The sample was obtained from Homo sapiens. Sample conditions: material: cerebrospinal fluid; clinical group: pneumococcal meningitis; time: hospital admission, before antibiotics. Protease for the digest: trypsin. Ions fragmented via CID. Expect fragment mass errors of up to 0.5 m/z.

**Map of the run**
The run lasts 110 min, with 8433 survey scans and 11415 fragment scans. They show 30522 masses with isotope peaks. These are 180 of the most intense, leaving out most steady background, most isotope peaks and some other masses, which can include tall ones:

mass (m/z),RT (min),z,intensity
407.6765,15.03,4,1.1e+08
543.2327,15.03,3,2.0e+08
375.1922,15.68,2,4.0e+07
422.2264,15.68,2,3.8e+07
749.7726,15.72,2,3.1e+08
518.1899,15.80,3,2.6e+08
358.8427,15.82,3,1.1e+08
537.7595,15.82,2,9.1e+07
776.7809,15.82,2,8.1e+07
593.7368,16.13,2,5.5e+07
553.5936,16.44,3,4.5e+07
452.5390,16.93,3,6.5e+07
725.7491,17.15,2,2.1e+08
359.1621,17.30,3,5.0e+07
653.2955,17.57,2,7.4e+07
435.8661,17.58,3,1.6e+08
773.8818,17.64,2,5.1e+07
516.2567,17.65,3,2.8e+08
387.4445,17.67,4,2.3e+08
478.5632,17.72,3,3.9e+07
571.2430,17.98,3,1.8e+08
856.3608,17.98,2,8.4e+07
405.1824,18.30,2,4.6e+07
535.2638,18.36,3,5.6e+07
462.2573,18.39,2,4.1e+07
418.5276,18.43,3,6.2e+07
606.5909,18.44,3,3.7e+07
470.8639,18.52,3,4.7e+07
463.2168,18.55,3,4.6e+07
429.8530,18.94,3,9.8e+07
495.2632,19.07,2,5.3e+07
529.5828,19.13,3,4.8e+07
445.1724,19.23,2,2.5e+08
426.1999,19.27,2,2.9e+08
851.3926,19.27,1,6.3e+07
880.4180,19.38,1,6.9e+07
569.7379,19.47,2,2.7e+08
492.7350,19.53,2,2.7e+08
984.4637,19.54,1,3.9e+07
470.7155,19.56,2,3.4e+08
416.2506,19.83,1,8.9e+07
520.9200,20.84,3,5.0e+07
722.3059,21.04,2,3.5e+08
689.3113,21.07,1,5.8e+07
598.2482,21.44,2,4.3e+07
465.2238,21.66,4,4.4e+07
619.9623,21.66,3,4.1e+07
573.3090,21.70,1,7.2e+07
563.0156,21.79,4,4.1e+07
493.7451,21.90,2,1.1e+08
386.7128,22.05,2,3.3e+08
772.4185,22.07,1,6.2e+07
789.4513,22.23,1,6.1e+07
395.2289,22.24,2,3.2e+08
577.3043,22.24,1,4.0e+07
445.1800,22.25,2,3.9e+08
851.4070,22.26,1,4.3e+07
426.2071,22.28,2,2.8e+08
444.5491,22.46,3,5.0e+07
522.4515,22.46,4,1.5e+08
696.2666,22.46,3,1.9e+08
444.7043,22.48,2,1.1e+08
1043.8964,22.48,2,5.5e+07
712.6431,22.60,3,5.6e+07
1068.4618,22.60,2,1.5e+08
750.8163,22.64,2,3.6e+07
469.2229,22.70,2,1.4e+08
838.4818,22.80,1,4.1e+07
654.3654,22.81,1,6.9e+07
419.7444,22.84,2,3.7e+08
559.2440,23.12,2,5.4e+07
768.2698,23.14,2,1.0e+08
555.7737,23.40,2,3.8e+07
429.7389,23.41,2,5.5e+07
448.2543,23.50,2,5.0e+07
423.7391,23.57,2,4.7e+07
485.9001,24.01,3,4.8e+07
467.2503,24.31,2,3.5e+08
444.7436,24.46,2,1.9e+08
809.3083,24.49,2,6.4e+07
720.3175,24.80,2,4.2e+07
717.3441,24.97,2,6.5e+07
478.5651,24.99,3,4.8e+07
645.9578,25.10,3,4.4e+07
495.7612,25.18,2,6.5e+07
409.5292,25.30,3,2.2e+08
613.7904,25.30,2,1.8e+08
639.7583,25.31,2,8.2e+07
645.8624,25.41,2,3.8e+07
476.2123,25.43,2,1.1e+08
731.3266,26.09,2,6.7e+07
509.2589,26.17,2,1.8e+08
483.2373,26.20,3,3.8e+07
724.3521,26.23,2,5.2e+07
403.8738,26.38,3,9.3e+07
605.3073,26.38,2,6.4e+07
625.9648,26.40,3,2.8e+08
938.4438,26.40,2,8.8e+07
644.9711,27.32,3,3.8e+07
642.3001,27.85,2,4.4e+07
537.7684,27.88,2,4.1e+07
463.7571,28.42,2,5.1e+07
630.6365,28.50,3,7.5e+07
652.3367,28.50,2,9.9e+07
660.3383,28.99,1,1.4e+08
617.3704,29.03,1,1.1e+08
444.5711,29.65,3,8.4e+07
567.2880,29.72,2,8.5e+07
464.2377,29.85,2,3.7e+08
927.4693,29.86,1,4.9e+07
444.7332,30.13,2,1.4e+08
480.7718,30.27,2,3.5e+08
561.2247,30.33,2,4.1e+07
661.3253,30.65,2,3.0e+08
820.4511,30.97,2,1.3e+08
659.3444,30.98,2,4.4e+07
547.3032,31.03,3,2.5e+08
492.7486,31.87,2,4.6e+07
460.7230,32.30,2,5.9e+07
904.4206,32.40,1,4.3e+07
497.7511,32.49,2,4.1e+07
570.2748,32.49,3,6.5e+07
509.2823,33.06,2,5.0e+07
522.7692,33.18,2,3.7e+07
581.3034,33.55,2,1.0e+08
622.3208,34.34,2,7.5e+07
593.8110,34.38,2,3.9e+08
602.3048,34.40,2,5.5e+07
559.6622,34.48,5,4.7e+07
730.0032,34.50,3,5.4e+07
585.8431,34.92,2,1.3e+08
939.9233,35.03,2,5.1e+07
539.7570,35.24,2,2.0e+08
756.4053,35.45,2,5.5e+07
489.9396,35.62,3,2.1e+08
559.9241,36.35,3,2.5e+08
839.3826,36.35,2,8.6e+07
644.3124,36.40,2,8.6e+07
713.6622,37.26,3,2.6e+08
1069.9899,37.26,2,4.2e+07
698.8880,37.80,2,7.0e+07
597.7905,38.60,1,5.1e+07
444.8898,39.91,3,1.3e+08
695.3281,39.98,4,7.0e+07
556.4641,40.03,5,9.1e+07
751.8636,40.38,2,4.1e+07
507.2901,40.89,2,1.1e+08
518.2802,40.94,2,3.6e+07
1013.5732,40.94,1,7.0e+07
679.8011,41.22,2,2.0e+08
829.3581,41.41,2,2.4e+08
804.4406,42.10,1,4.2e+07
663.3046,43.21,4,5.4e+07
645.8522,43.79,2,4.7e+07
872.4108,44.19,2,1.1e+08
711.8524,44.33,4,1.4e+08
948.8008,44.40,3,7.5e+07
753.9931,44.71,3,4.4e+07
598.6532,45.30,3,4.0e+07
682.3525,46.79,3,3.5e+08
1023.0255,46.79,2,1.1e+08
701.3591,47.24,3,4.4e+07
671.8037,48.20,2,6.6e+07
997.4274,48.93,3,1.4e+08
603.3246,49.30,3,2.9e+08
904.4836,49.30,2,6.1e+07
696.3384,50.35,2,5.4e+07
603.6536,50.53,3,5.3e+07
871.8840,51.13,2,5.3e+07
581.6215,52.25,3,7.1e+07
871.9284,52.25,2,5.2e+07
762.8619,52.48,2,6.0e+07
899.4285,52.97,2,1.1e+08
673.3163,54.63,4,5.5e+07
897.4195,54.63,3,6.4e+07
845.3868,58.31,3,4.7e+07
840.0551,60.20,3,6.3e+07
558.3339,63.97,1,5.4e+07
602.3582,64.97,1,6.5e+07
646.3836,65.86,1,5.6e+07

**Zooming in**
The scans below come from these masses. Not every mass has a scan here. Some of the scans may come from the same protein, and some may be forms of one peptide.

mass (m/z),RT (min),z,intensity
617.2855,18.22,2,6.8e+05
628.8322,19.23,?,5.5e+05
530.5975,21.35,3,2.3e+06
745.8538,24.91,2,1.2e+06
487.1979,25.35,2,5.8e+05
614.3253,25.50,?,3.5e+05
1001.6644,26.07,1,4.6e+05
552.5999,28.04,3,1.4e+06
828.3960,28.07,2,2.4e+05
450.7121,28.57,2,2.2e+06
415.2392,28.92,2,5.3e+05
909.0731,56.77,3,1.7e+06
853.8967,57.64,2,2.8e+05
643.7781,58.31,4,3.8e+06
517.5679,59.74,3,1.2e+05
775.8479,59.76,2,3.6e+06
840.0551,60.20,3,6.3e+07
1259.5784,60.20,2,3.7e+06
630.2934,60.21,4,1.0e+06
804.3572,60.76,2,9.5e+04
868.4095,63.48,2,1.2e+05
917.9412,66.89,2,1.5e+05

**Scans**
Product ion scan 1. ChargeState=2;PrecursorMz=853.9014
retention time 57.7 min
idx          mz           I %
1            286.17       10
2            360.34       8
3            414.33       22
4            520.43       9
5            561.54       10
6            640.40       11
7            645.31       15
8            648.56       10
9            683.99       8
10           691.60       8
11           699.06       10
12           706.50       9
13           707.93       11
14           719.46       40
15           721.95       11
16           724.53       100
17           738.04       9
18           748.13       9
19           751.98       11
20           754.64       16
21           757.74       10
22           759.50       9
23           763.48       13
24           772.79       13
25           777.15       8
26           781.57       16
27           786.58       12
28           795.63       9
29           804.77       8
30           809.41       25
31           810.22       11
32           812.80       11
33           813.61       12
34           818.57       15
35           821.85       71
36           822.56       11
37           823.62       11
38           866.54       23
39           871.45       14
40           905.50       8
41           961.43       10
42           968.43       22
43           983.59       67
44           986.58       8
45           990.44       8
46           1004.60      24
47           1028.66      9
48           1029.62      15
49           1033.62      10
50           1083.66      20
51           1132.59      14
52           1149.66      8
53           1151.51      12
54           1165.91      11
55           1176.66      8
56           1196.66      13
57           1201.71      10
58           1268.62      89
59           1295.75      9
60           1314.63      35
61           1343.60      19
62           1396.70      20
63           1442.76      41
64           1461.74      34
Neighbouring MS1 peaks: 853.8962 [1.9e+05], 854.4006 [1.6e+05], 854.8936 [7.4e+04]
Shortlist: {"YFKPGMPFDLM[Oxidation]VFV": "firm, 99%"}
Source protein: Complement C3 (C3, P01024)
Matched peaks: y8 (983.59), y11 (1268.62), y12 (1396.70), y12++ (699.06), y13++ (772.79), b6 (724.53), b8 (968.43), b9 (1083.66), b10 (1196.66), b11 (1343.60), b12 (1442.76), b13++ (795.63), b6-H2O (706.50)

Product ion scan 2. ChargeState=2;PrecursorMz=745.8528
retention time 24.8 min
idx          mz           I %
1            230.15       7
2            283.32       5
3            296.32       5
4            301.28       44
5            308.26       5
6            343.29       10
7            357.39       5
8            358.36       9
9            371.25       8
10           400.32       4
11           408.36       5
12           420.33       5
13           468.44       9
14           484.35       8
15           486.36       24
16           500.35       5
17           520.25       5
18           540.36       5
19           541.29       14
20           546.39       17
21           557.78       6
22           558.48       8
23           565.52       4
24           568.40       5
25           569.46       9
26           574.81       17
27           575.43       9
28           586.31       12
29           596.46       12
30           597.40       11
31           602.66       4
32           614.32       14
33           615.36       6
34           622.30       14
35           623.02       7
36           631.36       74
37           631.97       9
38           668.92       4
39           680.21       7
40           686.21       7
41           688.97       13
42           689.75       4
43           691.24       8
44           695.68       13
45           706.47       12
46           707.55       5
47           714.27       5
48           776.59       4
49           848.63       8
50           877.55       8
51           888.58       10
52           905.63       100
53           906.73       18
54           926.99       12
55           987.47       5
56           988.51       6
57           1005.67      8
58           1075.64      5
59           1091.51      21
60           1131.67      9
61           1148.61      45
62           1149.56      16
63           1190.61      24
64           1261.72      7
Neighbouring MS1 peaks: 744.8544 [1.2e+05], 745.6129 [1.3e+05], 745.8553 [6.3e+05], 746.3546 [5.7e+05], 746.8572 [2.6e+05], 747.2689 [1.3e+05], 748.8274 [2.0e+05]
Shortlist: {"NDLGWYQQK[Carbamidomethyl]PGK": "fair, 75%", "other": "speculative, 25%"}
Source protein: Immunoglobulin kappa variable 1-6 (IGKV1-6, A0A0C4DH72) (or a close relative), if the peptide is right
Matched peaks: y3 (301.28), y4 (486.36), y5 (614.32), y7 (905.63), y8 (1091.51), y8++ (546.39), y9 (1148.61), y9++ (574.81), y10 (1261.72), y10++ (631.36), y11++ (688.97), b2 (230.15), b3 (343.29), b4 (400.32), b5 (586.31), b7 (877.55), b9 (1190.61), y3-H2O (283.32), y5-H2O (596.46), y7-NH3 (888.58), y9-NH3 (1131.67), b5-H2O (568.40), b8-H2O (987.47), b8-NH3 (988.51), y5 M+1 (615.36), y7 M+1 (906.73), y9 M+1 (1149.56)

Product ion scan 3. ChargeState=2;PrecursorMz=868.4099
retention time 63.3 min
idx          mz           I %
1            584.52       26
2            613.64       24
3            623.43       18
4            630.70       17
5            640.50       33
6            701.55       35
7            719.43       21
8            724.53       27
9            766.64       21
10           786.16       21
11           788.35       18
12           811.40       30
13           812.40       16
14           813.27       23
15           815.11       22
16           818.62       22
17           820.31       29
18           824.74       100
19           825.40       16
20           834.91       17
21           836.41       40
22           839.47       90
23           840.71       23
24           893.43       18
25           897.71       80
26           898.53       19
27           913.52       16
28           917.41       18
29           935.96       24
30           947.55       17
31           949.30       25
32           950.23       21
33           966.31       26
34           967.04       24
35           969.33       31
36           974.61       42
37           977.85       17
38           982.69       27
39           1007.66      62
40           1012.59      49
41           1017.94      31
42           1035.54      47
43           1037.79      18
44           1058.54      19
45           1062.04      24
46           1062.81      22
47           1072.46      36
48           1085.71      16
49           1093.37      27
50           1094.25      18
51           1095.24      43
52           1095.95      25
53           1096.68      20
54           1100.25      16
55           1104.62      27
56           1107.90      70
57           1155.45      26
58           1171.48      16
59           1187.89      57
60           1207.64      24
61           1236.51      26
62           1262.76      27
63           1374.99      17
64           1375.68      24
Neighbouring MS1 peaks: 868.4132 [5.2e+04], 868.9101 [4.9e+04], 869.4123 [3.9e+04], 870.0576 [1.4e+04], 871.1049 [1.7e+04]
Shortlist: {"IFENGYDPVNLLNDI": "tentative, 45%", "other": "tentative, 55%"}
Source protein: Neutrophil elastase (ELANE, P08246), if the peptide is right
Matched peaks: y6 (701.55), y8 (897.71), y9 (1012.59), b6 (724.53), b7 (839.47), b9 (1035.54), b11 (1262.76), b12 (1375.68), y8 M+1 (898.53)

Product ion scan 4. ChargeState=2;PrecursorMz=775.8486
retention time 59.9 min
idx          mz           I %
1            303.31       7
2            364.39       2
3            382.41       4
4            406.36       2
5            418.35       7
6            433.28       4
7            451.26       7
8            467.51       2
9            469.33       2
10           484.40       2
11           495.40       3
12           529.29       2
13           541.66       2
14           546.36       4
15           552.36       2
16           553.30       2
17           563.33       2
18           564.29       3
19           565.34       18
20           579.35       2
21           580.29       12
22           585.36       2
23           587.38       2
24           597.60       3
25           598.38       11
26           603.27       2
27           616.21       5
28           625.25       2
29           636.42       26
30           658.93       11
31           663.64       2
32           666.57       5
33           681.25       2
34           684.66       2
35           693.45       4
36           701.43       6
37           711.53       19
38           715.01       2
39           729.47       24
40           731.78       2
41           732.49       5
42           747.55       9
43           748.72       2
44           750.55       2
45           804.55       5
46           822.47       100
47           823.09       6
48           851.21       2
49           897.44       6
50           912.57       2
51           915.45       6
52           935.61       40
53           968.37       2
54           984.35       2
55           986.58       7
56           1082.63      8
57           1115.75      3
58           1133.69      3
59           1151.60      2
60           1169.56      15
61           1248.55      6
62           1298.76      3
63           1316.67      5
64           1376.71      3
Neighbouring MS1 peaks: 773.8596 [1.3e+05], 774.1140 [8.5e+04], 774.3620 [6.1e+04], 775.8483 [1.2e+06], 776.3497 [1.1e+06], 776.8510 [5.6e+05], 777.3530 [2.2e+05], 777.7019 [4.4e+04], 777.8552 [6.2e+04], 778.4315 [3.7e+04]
Shortlist: {"SFFSFLGEAFDGAR": "firm, 99%"}
Source protein: Serum amyloid A-1 protein (SAA1, P0DJI8) (or a close relative)
Matched peaks: y3 (303.31), y4 (418.35), y5 (565.34), y6 (636.42), y8 (822.47), y9 (935.61), y10 (1082.63), y11 (1169.56), y11++ (585.36), y12 (1316.67), y12++ (658.93), y13++ (732.49), b3 (382.41), b4 (469.33), b6 (729.47), b8 (915.45), b9 (986.58), b10 (1133.69), b11 (1248.55), b13 (1376.71), y7-H2O (747.55), y8-H2O (804.55), y11-H2O (1151.60), y12-H2O (1298.76), b3-H2O (364.39), b4-H2O (451.26), b5-H2O (598.38), b6-H2O (711.53), b8-H2O (897.44), b10-H2O (1115.75), a6 (701.43), y7-H2O M+1 (748.72)

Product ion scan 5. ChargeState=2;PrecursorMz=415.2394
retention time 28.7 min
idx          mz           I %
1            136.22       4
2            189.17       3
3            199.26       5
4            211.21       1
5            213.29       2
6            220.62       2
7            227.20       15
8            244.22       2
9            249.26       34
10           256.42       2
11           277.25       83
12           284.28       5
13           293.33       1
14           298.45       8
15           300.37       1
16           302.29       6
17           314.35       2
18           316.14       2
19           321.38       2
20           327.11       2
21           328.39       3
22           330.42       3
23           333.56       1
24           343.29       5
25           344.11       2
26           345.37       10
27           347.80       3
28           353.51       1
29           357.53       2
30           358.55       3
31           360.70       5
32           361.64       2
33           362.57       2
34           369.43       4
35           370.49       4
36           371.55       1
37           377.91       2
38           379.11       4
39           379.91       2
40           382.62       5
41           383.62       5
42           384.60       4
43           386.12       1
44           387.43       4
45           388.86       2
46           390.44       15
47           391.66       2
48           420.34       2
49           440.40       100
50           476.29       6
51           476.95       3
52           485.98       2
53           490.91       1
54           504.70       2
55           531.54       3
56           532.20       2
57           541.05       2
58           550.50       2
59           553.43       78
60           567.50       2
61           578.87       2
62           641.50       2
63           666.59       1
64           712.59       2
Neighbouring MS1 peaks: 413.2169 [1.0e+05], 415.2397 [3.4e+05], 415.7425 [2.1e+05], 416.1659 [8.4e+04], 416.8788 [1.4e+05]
Shortlist: {"YLLPPAR": "good, 90%"}
Source protein: Immunoglobulin heavy constant mu (IGHM, P01871) (or a close relative)
Matched peaks: y3 (343.29), y4 (440.40), y5 (553.43), b2 (277.25), b3 (390.44), a2 (249.26)

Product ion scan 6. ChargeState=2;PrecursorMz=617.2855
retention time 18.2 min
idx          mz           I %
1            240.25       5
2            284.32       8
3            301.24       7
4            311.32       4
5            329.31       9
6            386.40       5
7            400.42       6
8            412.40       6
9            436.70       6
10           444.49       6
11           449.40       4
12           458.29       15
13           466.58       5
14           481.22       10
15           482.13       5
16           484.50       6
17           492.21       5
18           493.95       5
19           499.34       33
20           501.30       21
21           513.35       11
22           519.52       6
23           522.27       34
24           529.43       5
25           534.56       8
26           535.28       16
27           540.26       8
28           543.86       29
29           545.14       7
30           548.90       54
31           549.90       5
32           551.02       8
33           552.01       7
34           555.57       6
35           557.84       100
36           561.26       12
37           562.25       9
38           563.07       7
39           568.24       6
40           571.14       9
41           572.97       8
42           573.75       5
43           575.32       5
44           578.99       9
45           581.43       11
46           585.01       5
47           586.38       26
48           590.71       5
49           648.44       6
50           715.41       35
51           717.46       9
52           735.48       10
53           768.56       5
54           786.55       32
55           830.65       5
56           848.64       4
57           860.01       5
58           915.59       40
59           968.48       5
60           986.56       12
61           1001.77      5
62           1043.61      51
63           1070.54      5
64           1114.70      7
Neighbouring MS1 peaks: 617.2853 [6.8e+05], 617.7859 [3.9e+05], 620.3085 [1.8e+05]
Shortlist: {"KQELSEAEQAT": "firm, 99%"}
Source protein: Complement C3 (C3, P01024)
Matched peaks: y6 (648.44), y7 (735.48), y8 (848.64), b3 (386.40), b4 (499.34), b5 (586.38), b6 (715.41), b7 (786.55), b8 (915.59), b8++ (458.29), b9 (1043.61), b9++ (522.27), b10 (1114.70), b10++ (557.84), y3-H2O (301.24), y5-H2O (501.30), y7-H2O (717.46), b2-NH3 (240.25), b7-H2O (768.56)

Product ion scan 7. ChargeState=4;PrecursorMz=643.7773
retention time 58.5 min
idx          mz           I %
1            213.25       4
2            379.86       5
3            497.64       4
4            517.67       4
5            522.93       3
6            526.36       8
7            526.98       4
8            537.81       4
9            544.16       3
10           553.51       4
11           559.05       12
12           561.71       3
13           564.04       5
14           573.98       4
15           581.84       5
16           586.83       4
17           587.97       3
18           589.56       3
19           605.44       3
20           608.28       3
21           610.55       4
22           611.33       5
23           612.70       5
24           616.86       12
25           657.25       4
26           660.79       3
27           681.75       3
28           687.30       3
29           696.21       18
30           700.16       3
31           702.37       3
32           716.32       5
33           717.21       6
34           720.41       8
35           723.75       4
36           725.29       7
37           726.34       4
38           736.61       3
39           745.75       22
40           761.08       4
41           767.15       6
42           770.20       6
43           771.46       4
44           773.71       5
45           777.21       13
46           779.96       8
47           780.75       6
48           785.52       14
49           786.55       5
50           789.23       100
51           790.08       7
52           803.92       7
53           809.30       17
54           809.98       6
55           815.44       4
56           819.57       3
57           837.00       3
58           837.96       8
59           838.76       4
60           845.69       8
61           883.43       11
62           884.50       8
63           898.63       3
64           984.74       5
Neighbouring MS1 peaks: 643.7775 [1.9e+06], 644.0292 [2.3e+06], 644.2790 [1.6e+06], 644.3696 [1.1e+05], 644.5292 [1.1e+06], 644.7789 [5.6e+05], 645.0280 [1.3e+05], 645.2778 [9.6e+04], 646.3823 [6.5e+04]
Shortlist: none found

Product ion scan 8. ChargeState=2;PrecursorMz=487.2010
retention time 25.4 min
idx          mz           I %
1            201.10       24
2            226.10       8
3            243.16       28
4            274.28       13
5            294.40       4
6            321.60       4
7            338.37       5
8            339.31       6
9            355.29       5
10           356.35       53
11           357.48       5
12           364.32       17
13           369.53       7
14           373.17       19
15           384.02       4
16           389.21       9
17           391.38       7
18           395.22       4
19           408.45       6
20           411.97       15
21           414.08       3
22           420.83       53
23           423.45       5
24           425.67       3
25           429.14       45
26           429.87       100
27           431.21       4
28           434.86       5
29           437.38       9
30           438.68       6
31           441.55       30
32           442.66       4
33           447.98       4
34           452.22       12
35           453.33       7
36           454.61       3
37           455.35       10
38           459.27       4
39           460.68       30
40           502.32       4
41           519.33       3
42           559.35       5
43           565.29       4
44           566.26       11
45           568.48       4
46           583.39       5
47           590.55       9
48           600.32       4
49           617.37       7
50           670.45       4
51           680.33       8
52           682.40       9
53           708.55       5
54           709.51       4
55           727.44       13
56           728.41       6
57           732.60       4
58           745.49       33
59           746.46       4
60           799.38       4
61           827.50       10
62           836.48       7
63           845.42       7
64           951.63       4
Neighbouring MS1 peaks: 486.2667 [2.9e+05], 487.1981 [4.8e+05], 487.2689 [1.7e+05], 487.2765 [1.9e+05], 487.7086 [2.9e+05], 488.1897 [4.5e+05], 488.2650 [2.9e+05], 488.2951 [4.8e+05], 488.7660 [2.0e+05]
Shortlist: {"DLGEENFK with a sodium ion in place of a proton (+21.982 Da); the site is not settled": "good, 90%"}
Source protein: Albumin (ALB, P02768)
Matched peaks: y2 (294.40), y3 (408.45), y6 (745.49), y6++ (373.17), y7++ (429.87), b4 (437.38), b5 (566.26), b6 (680.33), b7 (827.50), y3-NH3 (391.38), y4-H2O (519.33), y5-H2O (670.45), y6-H2O (727.44), y6-H2O++ (364.32), y7-H2O++ (420.83), a2 (201.10), y6 M+1 (746.46)

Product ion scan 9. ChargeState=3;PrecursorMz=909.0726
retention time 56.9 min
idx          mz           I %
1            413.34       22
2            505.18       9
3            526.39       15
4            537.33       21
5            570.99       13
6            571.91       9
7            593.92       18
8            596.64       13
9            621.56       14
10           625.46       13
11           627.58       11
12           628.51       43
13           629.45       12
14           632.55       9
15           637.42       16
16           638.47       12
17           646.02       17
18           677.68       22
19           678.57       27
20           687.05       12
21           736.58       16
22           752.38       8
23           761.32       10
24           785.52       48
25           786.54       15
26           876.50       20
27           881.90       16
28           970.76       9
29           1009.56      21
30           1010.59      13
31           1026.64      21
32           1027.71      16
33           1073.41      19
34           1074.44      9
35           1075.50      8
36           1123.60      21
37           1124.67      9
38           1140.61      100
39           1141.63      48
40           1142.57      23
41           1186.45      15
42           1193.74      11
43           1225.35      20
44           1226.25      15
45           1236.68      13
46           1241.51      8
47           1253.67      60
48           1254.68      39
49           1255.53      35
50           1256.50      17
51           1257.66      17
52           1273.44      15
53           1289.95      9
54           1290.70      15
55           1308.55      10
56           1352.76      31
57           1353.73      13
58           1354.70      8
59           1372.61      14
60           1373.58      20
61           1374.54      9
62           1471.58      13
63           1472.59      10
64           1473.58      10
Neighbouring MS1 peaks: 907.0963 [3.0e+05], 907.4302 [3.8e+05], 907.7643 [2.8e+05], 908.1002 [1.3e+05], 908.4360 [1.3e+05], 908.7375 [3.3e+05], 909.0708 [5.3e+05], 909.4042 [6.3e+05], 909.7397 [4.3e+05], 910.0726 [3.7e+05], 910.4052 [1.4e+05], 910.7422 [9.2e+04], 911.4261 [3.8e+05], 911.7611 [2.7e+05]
Shortlist: unknown

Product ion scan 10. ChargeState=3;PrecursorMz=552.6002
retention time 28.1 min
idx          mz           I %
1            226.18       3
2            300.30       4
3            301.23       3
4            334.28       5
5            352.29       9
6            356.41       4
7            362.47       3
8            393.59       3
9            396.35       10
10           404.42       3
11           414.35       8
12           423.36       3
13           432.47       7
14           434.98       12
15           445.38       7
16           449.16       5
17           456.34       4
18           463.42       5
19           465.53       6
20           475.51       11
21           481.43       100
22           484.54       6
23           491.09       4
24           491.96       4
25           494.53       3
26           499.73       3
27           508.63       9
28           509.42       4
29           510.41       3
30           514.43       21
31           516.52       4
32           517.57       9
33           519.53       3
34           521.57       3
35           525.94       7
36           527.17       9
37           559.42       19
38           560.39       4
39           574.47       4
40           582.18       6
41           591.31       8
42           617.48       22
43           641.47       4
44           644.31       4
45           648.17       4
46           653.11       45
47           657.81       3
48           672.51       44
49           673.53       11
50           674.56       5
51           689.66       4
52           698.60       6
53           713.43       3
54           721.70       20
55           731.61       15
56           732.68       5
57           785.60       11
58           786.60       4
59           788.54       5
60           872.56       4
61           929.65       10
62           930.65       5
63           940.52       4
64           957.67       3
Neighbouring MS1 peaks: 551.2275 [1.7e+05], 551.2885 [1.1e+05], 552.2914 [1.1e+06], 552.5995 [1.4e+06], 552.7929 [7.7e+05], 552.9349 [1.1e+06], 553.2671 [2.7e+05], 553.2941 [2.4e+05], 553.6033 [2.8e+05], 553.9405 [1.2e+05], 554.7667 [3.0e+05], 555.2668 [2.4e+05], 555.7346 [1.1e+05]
Shortlist: {"DVHAAFFHGQALTNK": "firm, 99%"}
Source protein: Ceruloplasmin (CP, P00450)
Matched peaks: y3 (362.47), y4 (475.51), y7 (731.61), y8++ (434.98), y9++ (508.63), y11++ (617.48), y12++ (653.11), y13++ (721.70), y13+++ (481.43), y14+++ (514.43), b3 (352.29), b4 (423.36), b5 (494.53), b6 (641.47), b7 (788.54), b8++ (463.42), b9++ (491.96), b11++ (591.31), b12++ (648.17), b13++ (698.60), b3-H2O (334.28), y7 M+1 (732.68)

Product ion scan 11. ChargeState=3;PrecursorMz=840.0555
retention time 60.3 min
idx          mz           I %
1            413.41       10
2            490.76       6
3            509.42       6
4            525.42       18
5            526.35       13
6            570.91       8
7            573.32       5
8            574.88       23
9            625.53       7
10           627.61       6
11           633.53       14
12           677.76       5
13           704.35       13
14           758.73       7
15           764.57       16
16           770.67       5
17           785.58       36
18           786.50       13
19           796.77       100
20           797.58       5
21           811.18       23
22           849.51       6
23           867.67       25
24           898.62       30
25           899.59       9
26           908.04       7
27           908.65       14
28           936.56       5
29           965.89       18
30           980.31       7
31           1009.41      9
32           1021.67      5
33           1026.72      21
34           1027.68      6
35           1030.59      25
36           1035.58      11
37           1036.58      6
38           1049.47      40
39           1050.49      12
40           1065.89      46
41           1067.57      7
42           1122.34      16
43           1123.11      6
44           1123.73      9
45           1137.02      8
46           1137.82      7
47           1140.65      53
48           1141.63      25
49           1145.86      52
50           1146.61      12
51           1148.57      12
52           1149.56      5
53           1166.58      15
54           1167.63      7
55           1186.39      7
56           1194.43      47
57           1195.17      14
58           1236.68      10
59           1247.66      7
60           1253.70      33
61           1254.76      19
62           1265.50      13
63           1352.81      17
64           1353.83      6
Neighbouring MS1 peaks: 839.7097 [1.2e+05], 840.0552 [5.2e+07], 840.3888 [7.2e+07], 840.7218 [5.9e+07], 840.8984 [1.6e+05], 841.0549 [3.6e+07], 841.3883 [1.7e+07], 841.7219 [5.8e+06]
Shortlist: {"MPC[Carbamidomethyl]AEDYLSVVLNQLC[Carbamidomethyl]VLHEK": "firm, 99%"}
Source protein: Albumin (ALB, P02768)
Matched peaks: y3 (413.41), y5 (625.53), y6 (785.58), y7 (898.62), y8 (1026.72), y9 (1140.65), y9++ (570.91), y10 (1253.70), y10++ (627.61), y11 (1352.81), y15++ (908.04), y16++ (965.89), y18++ (1065.89), y19++ (1145.86), y20++ (1194.43), y20+++ (796.77), b6 (704.35), b8 (980.31), b9 (1067.57), b10 (1166.58), b11 (1265.50), b11++ (633.53), b14++ (811.18), b15++ (867.67), b19++ (1122.34), y4-NH3 (509.42), y9-NH3 (1123.73), b7-H2O (849.51), b9-H2O (1049.47), b10-H2O (1148.57), b10-H2O++ (574.88), b11-H2O (1247.66), y6 M+1 (786.50), y7 M+1 (899.59), y8 M+1 (1027.68), b9-H2O M+1 (1050.49), y9 M+1 (1141.63), b10-H2O M+1 (1149.56), b10 M+1 (1167.63), y10 M+1 (1254.76), y11 M+1 (1353.83)

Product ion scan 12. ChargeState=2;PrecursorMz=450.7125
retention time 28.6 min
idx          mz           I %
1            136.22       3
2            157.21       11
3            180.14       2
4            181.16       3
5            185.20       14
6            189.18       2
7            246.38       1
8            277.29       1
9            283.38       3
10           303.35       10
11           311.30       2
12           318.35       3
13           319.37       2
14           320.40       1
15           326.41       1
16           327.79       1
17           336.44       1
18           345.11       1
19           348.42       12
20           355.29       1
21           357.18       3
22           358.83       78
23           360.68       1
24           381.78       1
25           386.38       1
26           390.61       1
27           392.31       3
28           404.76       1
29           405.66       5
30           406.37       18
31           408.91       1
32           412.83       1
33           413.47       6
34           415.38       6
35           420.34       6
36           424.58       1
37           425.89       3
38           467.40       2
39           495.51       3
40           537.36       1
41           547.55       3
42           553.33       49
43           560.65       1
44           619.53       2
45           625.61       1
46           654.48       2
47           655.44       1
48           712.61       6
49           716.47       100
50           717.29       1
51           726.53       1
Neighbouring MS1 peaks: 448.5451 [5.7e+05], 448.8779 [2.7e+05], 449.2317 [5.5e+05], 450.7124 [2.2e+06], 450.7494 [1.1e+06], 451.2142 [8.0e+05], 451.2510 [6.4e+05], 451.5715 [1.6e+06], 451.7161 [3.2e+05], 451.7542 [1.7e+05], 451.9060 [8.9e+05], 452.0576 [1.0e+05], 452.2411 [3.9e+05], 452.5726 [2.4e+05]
Shortlist: {"LAYFC[Carbamidomethyl]AR": "firm, 98%"}
Source protein: Mediator of RNA polymerase II transcription subunit 12-like protein (MED12L, Q86YW9)
Matched peaks: y3 (406.37), y4 (553.33), y5 (716.47), y5++ (358.83), b2 (185.20), b3 (348.42), b4 (495.51), a2 or y1-H2O (157.21), immonium Y (136.22), y5 M+1 (717.29)

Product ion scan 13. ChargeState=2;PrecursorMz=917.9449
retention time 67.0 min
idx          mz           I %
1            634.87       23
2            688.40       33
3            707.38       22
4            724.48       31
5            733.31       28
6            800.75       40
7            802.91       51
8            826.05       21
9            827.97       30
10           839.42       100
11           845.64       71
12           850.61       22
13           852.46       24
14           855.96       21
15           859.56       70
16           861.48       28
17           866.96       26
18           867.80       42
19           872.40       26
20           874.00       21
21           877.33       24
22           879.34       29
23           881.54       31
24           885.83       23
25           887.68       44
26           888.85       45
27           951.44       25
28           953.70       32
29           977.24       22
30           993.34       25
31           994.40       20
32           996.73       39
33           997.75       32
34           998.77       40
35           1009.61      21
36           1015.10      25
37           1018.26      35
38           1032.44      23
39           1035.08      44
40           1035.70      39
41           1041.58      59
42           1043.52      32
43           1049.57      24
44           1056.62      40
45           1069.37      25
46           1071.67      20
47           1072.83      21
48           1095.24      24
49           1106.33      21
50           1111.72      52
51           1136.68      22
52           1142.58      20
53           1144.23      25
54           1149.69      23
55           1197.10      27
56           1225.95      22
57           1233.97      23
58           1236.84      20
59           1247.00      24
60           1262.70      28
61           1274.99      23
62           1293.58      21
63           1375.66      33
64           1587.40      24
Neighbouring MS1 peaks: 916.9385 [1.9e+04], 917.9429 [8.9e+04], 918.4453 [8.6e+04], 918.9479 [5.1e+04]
Shortlist: {"IFENGYDPVNLLNDIV": "good, 90%"}
Source protein: Neutrophil elastase (ELANE, P08246)
Matched peaks: y7 (800.75), y9 (996.73), y10 (1111.72), y11 (1274.99), b6 (724.48), b7 (839.42), b9 (1035.70), b10 (1149.69), b11 (1262.70), b12 (1375.66), b6-NH3 (707.38)

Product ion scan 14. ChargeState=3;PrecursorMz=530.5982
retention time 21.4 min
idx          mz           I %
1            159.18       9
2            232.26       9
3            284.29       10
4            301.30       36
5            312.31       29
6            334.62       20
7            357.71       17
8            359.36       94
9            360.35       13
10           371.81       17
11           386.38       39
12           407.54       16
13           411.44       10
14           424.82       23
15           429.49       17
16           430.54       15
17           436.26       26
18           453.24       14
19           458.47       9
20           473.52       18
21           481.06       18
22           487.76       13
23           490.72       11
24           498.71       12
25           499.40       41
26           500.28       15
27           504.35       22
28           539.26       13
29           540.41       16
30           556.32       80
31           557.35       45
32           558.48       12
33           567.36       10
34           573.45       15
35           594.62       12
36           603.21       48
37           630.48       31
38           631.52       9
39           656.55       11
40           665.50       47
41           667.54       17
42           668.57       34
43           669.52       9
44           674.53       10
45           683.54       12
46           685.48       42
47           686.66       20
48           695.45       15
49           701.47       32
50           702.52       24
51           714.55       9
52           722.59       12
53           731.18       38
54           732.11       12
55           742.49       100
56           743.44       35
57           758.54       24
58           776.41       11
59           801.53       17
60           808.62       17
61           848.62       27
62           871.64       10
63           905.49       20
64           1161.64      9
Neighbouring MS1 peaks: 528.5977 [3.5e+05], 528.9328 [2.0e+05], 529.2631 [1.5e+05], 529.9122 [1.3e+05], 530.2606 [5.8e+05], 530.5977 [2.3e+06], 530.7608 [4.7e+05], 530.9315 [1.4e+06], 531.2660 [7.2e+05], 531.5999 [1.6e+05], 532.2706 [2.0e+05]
Shortlist: {"RNDLGWYQQKPGK": "firm, 99%"}
Source protein: Immunoglobulin kappa variable 1-6 (IGKV1-6, A0A0C4DH72) (or a close relative)
Matched peaks: y3 (301.30), y4 (429.49), y6 (685.48), y7 (848.62), y7++ (424.82), y10++ (603.21), b3 (386.38), b4 (499.40), b5 (556.32), b6 (742.49), b6++ (371.81), b7 (905.49), b7++ (453.24), b9 (1161.64), b12++ (722.59), y3-NH3 (284.29), y5-NH3 (540.41), immonium W (159.18), b4 M+1 (500.28), y6 M+1 (686.66), b6 M+1 (743.44)

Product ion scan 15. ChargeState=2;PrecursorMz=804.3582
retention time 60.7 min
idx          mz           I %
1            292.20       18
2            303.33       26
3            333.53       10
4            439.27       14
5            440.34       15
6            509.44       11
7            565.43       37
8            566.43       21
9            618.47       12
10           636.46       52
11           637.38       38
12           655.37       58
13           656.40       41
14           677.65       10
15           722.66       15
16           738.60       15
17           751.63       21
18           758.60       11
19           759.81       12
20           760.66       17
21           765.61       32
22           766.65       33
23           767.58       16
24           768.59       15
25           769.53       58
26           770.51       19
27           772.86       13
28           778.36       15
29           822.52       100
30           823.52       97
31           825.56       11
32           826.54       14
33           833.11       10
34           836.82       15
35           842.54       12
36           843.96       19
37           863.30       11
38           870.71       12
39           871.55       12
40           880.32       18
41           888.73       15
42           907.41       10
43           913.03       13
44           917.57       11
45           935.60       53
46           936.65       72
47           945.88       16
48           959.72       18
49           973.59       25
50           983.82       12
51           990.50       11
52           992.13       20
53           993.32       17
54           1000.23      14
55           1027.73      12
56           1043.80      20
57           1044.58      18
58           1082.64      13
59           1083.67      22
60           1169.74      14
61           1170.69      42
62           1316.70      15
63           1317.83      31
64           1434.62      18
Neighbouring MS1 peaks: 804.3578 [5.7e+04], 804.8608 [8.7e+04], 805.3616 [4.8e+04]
Against scan 4, this peptide measures about 57.02 Da heavier. Recurring here: that scan's y3, y5, y6, y8, y9, y10, y11 and y12. Shifted by that mass: that scan's b3 to 439.27.
Shortlist: {"[Carbamidomethyl]-SFFSFLGEAFDGAR": "tentative, 55%", "other": "tentative, 45%"}
Source protein: Serum amyloid A-1 protein (SAA1, P0DJI8) (or a close relative), if the peptide is right
Matched peaks: y3 (303.33), y5 (565.43), y6 (636.46), y7 (765.61), y8 (822.52), y9 (935.60), y10 (1082.64), y11 (1169.74), y12 (1316.70), b2 (292.20), b3 (439.27), y6-H2O (618.47), y9-H2O (917.57), b5-H2O (655.37), b7-H2O (825.56), a6 (758.60)

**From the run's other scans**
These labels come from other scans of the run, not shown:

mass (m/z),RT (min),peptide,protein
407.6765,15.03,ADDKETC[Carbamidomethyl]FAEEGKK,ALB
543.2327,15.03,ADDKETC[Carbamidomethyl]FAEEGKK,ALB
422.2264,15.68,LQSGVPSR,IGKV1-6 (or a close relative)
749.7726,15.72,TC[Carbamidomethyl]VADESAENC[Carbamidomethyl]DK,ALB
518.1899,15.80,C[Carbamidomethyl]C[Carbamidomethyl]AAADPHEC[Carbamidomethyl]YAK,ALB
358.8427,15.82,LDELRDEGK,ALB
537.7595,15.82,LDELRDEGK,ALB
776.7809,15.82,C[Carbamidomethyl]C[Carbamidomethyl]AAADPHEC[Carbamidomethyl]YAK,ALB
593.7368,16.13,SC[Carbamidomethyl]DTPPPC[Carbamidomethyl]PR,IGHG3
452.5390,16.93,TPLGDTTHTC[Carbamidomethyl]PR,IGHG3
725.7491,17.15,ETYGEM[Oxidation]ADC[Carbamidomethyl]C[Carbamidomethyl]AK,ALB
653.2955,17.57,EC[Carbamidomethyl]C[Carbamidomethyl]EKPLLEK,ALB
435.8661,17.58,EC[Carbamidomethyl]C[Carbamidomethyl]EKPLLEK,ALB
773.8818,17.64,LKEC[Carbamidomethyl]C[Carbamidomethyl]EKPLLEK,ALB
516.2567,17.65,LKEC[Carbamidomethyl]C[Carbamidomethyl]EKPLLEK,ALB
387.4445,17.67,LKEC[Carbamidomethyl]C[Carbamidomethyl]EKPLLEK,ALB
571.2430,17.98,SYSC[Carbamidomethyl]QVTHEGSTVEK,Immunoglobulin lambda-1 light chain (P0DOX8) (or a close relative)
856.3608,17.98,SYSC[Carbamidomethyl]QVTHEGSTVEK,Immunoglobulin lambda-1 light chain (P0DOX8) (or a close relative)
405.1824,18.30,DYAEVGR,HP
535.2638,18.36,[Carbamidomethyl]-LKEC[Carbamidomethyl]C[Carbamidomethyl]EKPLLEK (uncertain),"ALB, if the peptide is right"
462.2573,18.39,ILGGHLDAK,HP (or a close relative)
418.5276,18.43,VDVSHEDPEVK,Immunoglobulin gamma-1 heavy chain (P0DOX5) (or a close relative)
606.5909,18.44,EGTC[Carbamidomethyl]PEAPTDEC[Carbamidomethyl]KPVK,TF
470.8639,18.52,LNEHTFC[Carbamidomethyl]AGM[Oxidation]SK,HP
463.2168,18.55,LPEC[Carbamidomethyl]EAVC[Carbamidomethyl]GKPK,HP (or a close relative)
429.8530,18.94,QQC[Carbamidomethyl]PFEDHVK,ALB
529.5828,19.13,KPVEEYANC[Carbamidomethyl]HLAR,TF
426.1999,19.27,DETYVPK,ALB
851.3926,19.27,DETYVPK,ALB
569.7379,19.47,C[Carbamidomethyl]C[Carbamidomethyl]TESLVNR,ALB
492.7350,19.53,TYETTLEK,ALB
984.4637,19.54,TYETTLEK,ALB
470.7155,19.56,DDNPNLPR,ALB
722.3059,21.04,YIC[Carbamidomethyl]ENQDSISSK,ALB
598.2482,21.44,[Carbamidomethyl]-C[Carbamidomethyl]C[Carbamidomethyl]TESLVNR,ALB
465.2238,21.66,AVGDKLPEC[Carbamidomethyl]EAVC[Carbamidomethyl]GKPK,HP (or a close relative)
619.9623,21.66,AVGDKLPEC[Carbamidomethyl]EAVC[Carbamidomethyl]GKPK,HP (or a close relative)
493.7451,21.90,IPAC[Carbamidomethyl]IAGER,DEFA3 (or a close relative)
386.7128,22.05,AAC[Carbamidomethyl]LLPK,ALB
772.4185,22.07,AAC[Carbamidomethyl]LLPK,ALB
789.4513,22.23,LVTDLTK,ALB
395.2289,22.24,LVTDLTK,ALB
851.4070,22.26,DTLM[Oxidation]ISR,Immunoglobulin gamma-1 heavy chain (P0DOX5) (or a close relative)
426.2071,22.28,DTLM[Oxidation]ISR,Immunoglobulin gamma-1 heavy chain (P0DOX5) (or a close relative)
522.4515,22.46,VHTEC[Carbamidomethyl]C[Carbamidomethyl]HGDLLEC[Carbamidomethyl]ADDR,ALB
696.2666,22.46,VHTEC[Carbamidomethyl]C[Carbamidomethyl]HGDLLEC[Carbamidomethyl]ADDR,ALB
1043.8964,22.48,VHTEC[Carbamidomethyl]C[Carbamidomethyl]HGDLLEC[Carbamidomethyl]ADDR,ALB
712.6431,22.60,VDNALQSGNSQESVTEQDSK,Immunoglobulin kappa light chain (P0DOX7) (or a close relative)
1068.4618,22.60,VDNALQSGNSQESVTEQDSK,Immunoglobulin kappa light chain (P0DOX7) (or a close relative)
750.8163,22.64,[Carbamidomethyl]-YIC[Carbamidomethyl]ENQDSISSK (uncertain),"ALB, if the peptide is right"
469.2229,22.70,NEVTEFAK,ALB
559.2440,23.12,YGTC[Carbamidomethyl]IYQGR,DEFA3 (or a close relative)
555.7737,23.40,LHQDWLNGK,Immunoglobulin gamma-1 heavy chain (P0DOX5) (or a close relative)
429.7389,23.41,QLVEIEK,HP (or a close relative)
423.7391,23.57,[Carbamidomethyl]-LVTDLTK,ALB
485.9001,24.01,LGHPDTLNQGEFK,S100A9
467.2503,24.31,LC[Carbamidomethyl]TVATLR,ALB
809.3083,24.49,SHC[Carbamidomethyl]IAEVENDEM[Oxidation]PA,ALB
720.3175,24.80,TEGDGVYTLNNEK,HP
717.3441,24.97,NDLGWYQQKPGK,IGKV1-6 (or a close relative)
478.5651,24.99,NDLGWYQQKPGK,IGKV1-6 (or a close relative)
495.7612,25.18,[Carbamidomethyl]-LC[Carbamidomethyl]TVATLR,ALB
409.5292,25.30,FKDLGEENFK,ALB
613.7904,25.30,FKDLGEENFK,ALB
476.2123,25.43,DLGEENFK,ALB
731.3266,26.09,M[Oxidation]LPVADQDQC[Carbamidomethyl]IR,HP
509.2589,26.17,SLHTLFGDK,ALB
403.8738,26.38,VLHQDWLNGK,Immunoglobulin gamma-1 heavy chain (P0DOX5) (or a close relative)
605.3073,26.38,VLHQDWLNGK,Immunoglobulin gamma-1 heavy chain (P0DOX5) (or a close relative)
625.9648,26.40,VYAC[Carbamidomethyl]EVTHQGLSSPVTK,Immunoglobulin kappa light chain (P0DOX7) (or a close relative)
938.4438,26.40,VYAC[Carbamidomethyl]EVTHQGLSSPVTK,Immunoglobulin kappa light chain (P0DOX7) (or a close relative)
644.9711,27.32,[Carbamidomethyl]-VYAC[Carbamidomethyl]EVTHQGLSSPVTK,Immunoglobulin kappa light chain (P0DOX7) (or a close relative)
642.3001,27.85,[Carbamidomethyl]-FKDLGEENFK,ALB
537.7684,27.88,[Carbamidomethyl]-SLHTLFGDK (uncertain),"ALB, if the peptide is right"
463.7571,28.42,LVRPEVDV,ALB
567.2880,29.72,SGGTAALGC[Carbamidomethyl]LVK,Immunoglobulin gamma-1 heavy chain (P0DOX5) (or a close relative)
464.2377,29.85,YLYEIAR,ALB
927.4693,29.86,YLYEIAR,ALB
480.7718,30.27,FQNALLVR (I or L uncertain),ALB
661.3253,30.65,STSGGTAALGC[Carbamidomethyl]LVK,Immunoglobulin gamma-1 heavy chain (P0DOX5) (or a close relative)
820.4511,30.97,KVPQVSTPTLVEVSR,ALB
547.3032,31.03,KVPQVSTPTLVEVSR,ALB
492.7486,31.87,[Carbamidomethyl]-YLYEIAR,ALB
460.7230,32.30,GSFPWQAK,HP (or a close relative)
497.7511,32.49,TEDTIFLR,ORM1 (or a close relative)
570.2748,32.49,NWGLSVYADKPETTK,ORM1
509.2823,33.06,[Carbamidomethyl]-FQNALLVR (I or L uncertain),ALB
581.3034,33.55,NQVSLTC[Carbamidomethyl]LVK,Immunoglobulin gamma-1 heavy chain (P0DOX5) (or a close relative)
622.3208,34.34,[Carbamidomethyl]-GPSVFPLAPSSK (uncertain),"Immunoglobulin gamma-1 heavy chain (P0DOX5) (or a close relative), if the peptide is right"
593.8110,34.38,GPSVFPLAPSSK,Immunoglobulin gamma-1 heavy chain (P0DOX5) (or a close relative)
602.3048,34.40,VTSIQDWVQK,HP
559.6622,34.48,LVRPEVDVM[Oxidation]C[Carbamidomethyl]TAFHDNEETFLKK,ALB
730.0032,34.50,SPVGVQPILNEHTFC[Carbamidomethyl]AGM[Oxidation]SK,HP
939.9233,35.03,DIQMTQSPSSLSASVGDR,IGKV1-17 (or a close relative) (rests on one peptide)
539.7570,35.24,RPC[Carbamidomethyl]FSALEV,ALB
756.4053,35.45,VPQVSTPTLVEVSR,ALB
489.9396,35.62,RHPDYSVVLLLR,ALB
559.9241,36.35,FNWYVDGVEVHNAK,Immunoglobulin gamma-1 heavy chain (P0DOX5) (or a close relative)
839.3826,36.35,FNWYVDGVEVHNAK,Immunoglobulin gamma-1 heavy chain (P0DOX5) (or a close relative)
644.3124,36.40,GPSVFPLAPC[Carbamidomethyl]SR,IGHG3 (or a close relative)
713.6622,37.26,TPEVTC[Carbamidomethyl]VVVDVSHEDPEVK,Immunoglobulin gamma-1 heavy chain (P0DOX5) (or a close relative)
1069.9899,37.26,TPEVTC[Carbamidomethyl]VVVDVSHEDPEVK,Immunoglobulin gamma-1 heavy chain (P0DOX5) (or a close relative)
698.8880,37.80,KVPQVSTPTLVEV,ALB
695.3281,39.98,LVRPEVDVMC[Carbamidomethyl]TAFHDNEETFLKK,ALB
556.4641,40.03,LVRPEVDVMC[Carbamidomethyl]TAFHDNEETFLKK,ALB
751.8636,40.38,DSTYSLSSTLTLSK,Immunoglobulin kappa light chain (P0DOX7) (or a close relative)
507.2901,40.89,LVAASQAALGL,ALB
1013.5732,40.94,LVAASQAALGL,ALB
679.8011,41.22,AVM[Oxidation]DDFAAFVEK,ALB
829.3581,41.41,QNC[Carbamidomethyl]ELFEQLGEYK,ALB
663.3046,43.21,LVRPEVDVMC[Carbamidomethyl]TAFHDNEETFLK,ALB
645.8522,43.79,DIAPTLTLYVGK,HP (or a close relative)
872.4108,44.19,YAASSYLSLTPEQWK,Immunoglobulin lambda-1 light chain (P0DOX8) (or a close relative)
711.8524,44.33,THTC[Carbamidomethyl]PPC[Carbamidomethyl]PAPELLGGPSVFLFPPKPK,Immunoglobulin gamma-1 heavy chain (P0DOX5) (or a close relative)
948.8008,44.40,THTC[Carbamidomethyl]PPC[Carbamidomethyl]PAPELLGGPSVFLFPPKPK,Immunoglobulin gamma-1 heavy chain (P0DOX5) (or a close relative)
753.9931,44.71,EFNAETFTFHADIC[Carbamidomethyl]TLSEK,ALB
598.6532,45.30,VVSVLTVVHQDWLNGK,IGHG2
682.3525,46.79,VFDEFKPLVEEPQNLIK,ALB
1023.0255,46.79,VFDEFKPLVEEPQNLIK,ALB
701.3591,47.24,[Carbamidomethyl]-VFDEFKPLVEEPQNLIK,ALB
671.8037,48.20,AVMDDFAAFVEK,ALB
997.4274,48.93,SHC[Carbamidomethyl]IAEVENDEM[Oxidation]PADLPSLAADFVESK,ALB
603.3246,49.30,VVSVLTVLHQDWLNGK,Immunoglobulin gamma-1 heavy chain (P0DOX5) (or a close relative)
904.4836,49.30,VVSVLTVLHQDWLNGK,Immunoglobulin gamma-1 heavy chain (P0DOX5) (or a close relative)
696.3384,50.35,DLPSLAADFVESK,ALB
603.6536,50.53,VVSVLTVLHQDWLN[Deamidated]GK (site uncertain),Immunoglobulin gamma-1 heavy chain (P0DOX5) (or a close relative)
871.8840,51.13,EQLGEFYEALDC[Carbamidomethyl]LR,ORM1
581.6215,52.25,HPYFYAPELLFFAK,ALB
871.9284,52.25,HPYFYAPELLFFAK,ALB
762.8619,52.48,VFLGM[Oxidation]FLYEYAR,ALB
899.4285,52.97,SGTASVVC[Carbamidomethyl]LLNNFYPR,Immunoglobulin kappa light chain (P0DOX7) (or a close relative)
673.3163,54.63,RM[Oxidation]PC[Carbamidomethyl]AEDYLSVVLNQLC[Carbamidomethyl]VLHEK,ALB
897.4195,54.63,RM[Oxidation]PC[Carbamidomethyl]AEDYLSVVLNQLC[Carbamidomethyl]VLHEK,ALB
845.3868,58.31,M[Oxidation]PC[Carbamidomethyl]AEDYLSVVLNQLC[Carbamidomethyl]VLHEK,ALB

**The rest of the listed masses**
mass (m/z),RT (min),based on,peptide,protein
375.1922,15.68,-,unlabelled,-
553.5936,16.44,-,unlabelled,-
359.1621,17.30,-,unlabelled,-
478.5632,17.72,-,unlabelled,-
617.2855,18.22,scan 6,KQELSEAEQAT,C3
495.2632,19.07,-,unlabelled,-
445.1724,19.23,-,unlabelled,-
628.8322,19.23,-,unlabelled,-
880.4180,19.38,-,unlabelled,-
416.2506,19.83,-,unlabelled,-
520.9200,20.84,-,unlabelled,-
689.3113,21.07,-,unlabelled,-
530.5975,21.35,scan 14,RNDLGWYQQKPGK,IGKV1-6 (or a close relative)
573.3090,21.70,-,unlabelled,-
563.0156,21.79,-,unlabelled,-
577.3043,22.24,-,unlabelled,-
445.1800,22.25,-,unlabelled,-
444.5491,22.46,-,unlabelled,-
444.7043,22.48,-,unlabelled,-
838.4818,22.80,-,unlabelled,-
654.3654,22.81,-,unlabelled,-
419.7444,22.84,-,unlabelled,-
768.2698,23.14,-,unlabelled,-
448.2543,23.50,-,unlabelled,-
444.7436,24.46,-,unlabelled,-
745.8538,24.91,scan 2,NDLGWYQQK[Carbamidomethyl]PGK (uncertain),"IGKV1-6 (or a close relative), if the peptide is right"
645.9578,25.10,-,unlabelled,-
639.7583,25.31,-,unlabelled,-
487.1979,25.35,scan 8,"DLGEENFK, carrying a sodium ion in place of a proton (+21.982 Da) at an undetermined site",ALB
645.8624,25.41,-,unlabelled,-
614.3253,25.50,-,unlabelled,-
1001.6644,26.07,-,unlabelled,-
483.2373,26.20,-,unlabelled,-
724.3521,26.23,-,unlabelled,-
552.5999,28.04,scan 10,DVHAAFFHGQALTNK,CP
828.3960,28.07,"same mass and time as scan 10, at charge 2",DVHAAFFHGQALTNK,CP
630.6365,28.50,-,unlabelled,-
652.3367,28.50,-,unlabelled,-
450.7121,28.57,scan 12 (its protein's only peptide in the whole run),LAYFC[Carbamidomethyl]AR,MED12L (rests on one peptide)
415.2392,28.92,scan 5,YLLPPAR,IGHM (or a close relative)
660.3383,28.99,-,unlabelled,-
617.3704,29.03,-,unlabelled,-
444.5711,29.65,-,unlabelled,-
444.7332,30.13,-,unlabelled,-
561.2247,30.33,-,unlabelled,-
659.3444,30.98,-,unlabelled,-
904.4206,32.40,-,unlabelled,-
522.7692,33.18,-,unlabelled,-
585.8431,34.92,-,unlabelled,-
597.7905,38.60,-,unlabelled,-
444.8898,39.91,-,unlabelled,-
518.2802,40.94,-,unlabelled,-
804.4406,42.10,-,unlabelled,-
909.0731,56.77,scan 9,unlabelled,-
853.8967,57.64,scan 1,YFKPGMPFDLM[Oxidation]VFV,C3
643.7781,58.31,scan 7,unlabelled,-
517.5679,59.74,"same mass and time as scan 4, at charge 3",SFFSFLGEAFDGAR,SAA1 (or a close relative)
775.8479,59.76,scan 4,SFFSFLGEAFDGAR,SAA1 (or a close relative)
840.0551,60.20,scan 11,MPC[Carbamidomethyl]AEDYLSVVLNQLC[Carbamidomethyl]VLHEK,ALB
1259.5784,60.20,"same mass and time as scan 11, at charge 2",MPC[Carbamidomethyl]AEDYLSVVLNQLC[Carbamidomethyl]VLHEK,ALB
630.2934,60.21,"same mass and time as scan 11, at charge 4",MPC[Carbamidomethyl]AEDYLSVVLNQLC[Carbamidomethyl]VLHEK,ALB
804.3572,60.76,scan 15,[Carbamidomethyl]-SFFSFLGEAFDGAR (uncertain),"SAA1 (or a close relative), if the peptide is right"
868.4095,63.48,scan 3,IFENGYDPVNLLNDI (only a guess),"ELANE, if the peptide is right"
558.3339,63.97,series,"probably an ethoxylated polymer, one of a series 44.026 Da apart in neutral mass",-
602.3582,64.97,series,"probably an ethoxylated polymer, one of a series 44.026 Da apart in neutral mass",-
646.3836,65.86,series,"probably an ethoxylated polymer, one of a series 44.026 Da apart in neutral mass",-
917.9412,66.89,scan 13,IFENGYDPVNLLNDIV,ELANE

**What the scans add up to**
- Scans 1 and 6: 2 peptides of Complement C3 (C3, P01024). These scans cover residues 363-376 and 428-438 of its 1663 residues.
- Scans 8 and 11: 2 peptides of Albumin (ALB, P02768). These scans cover residues 37-44 and 470-490 of its 609 residues.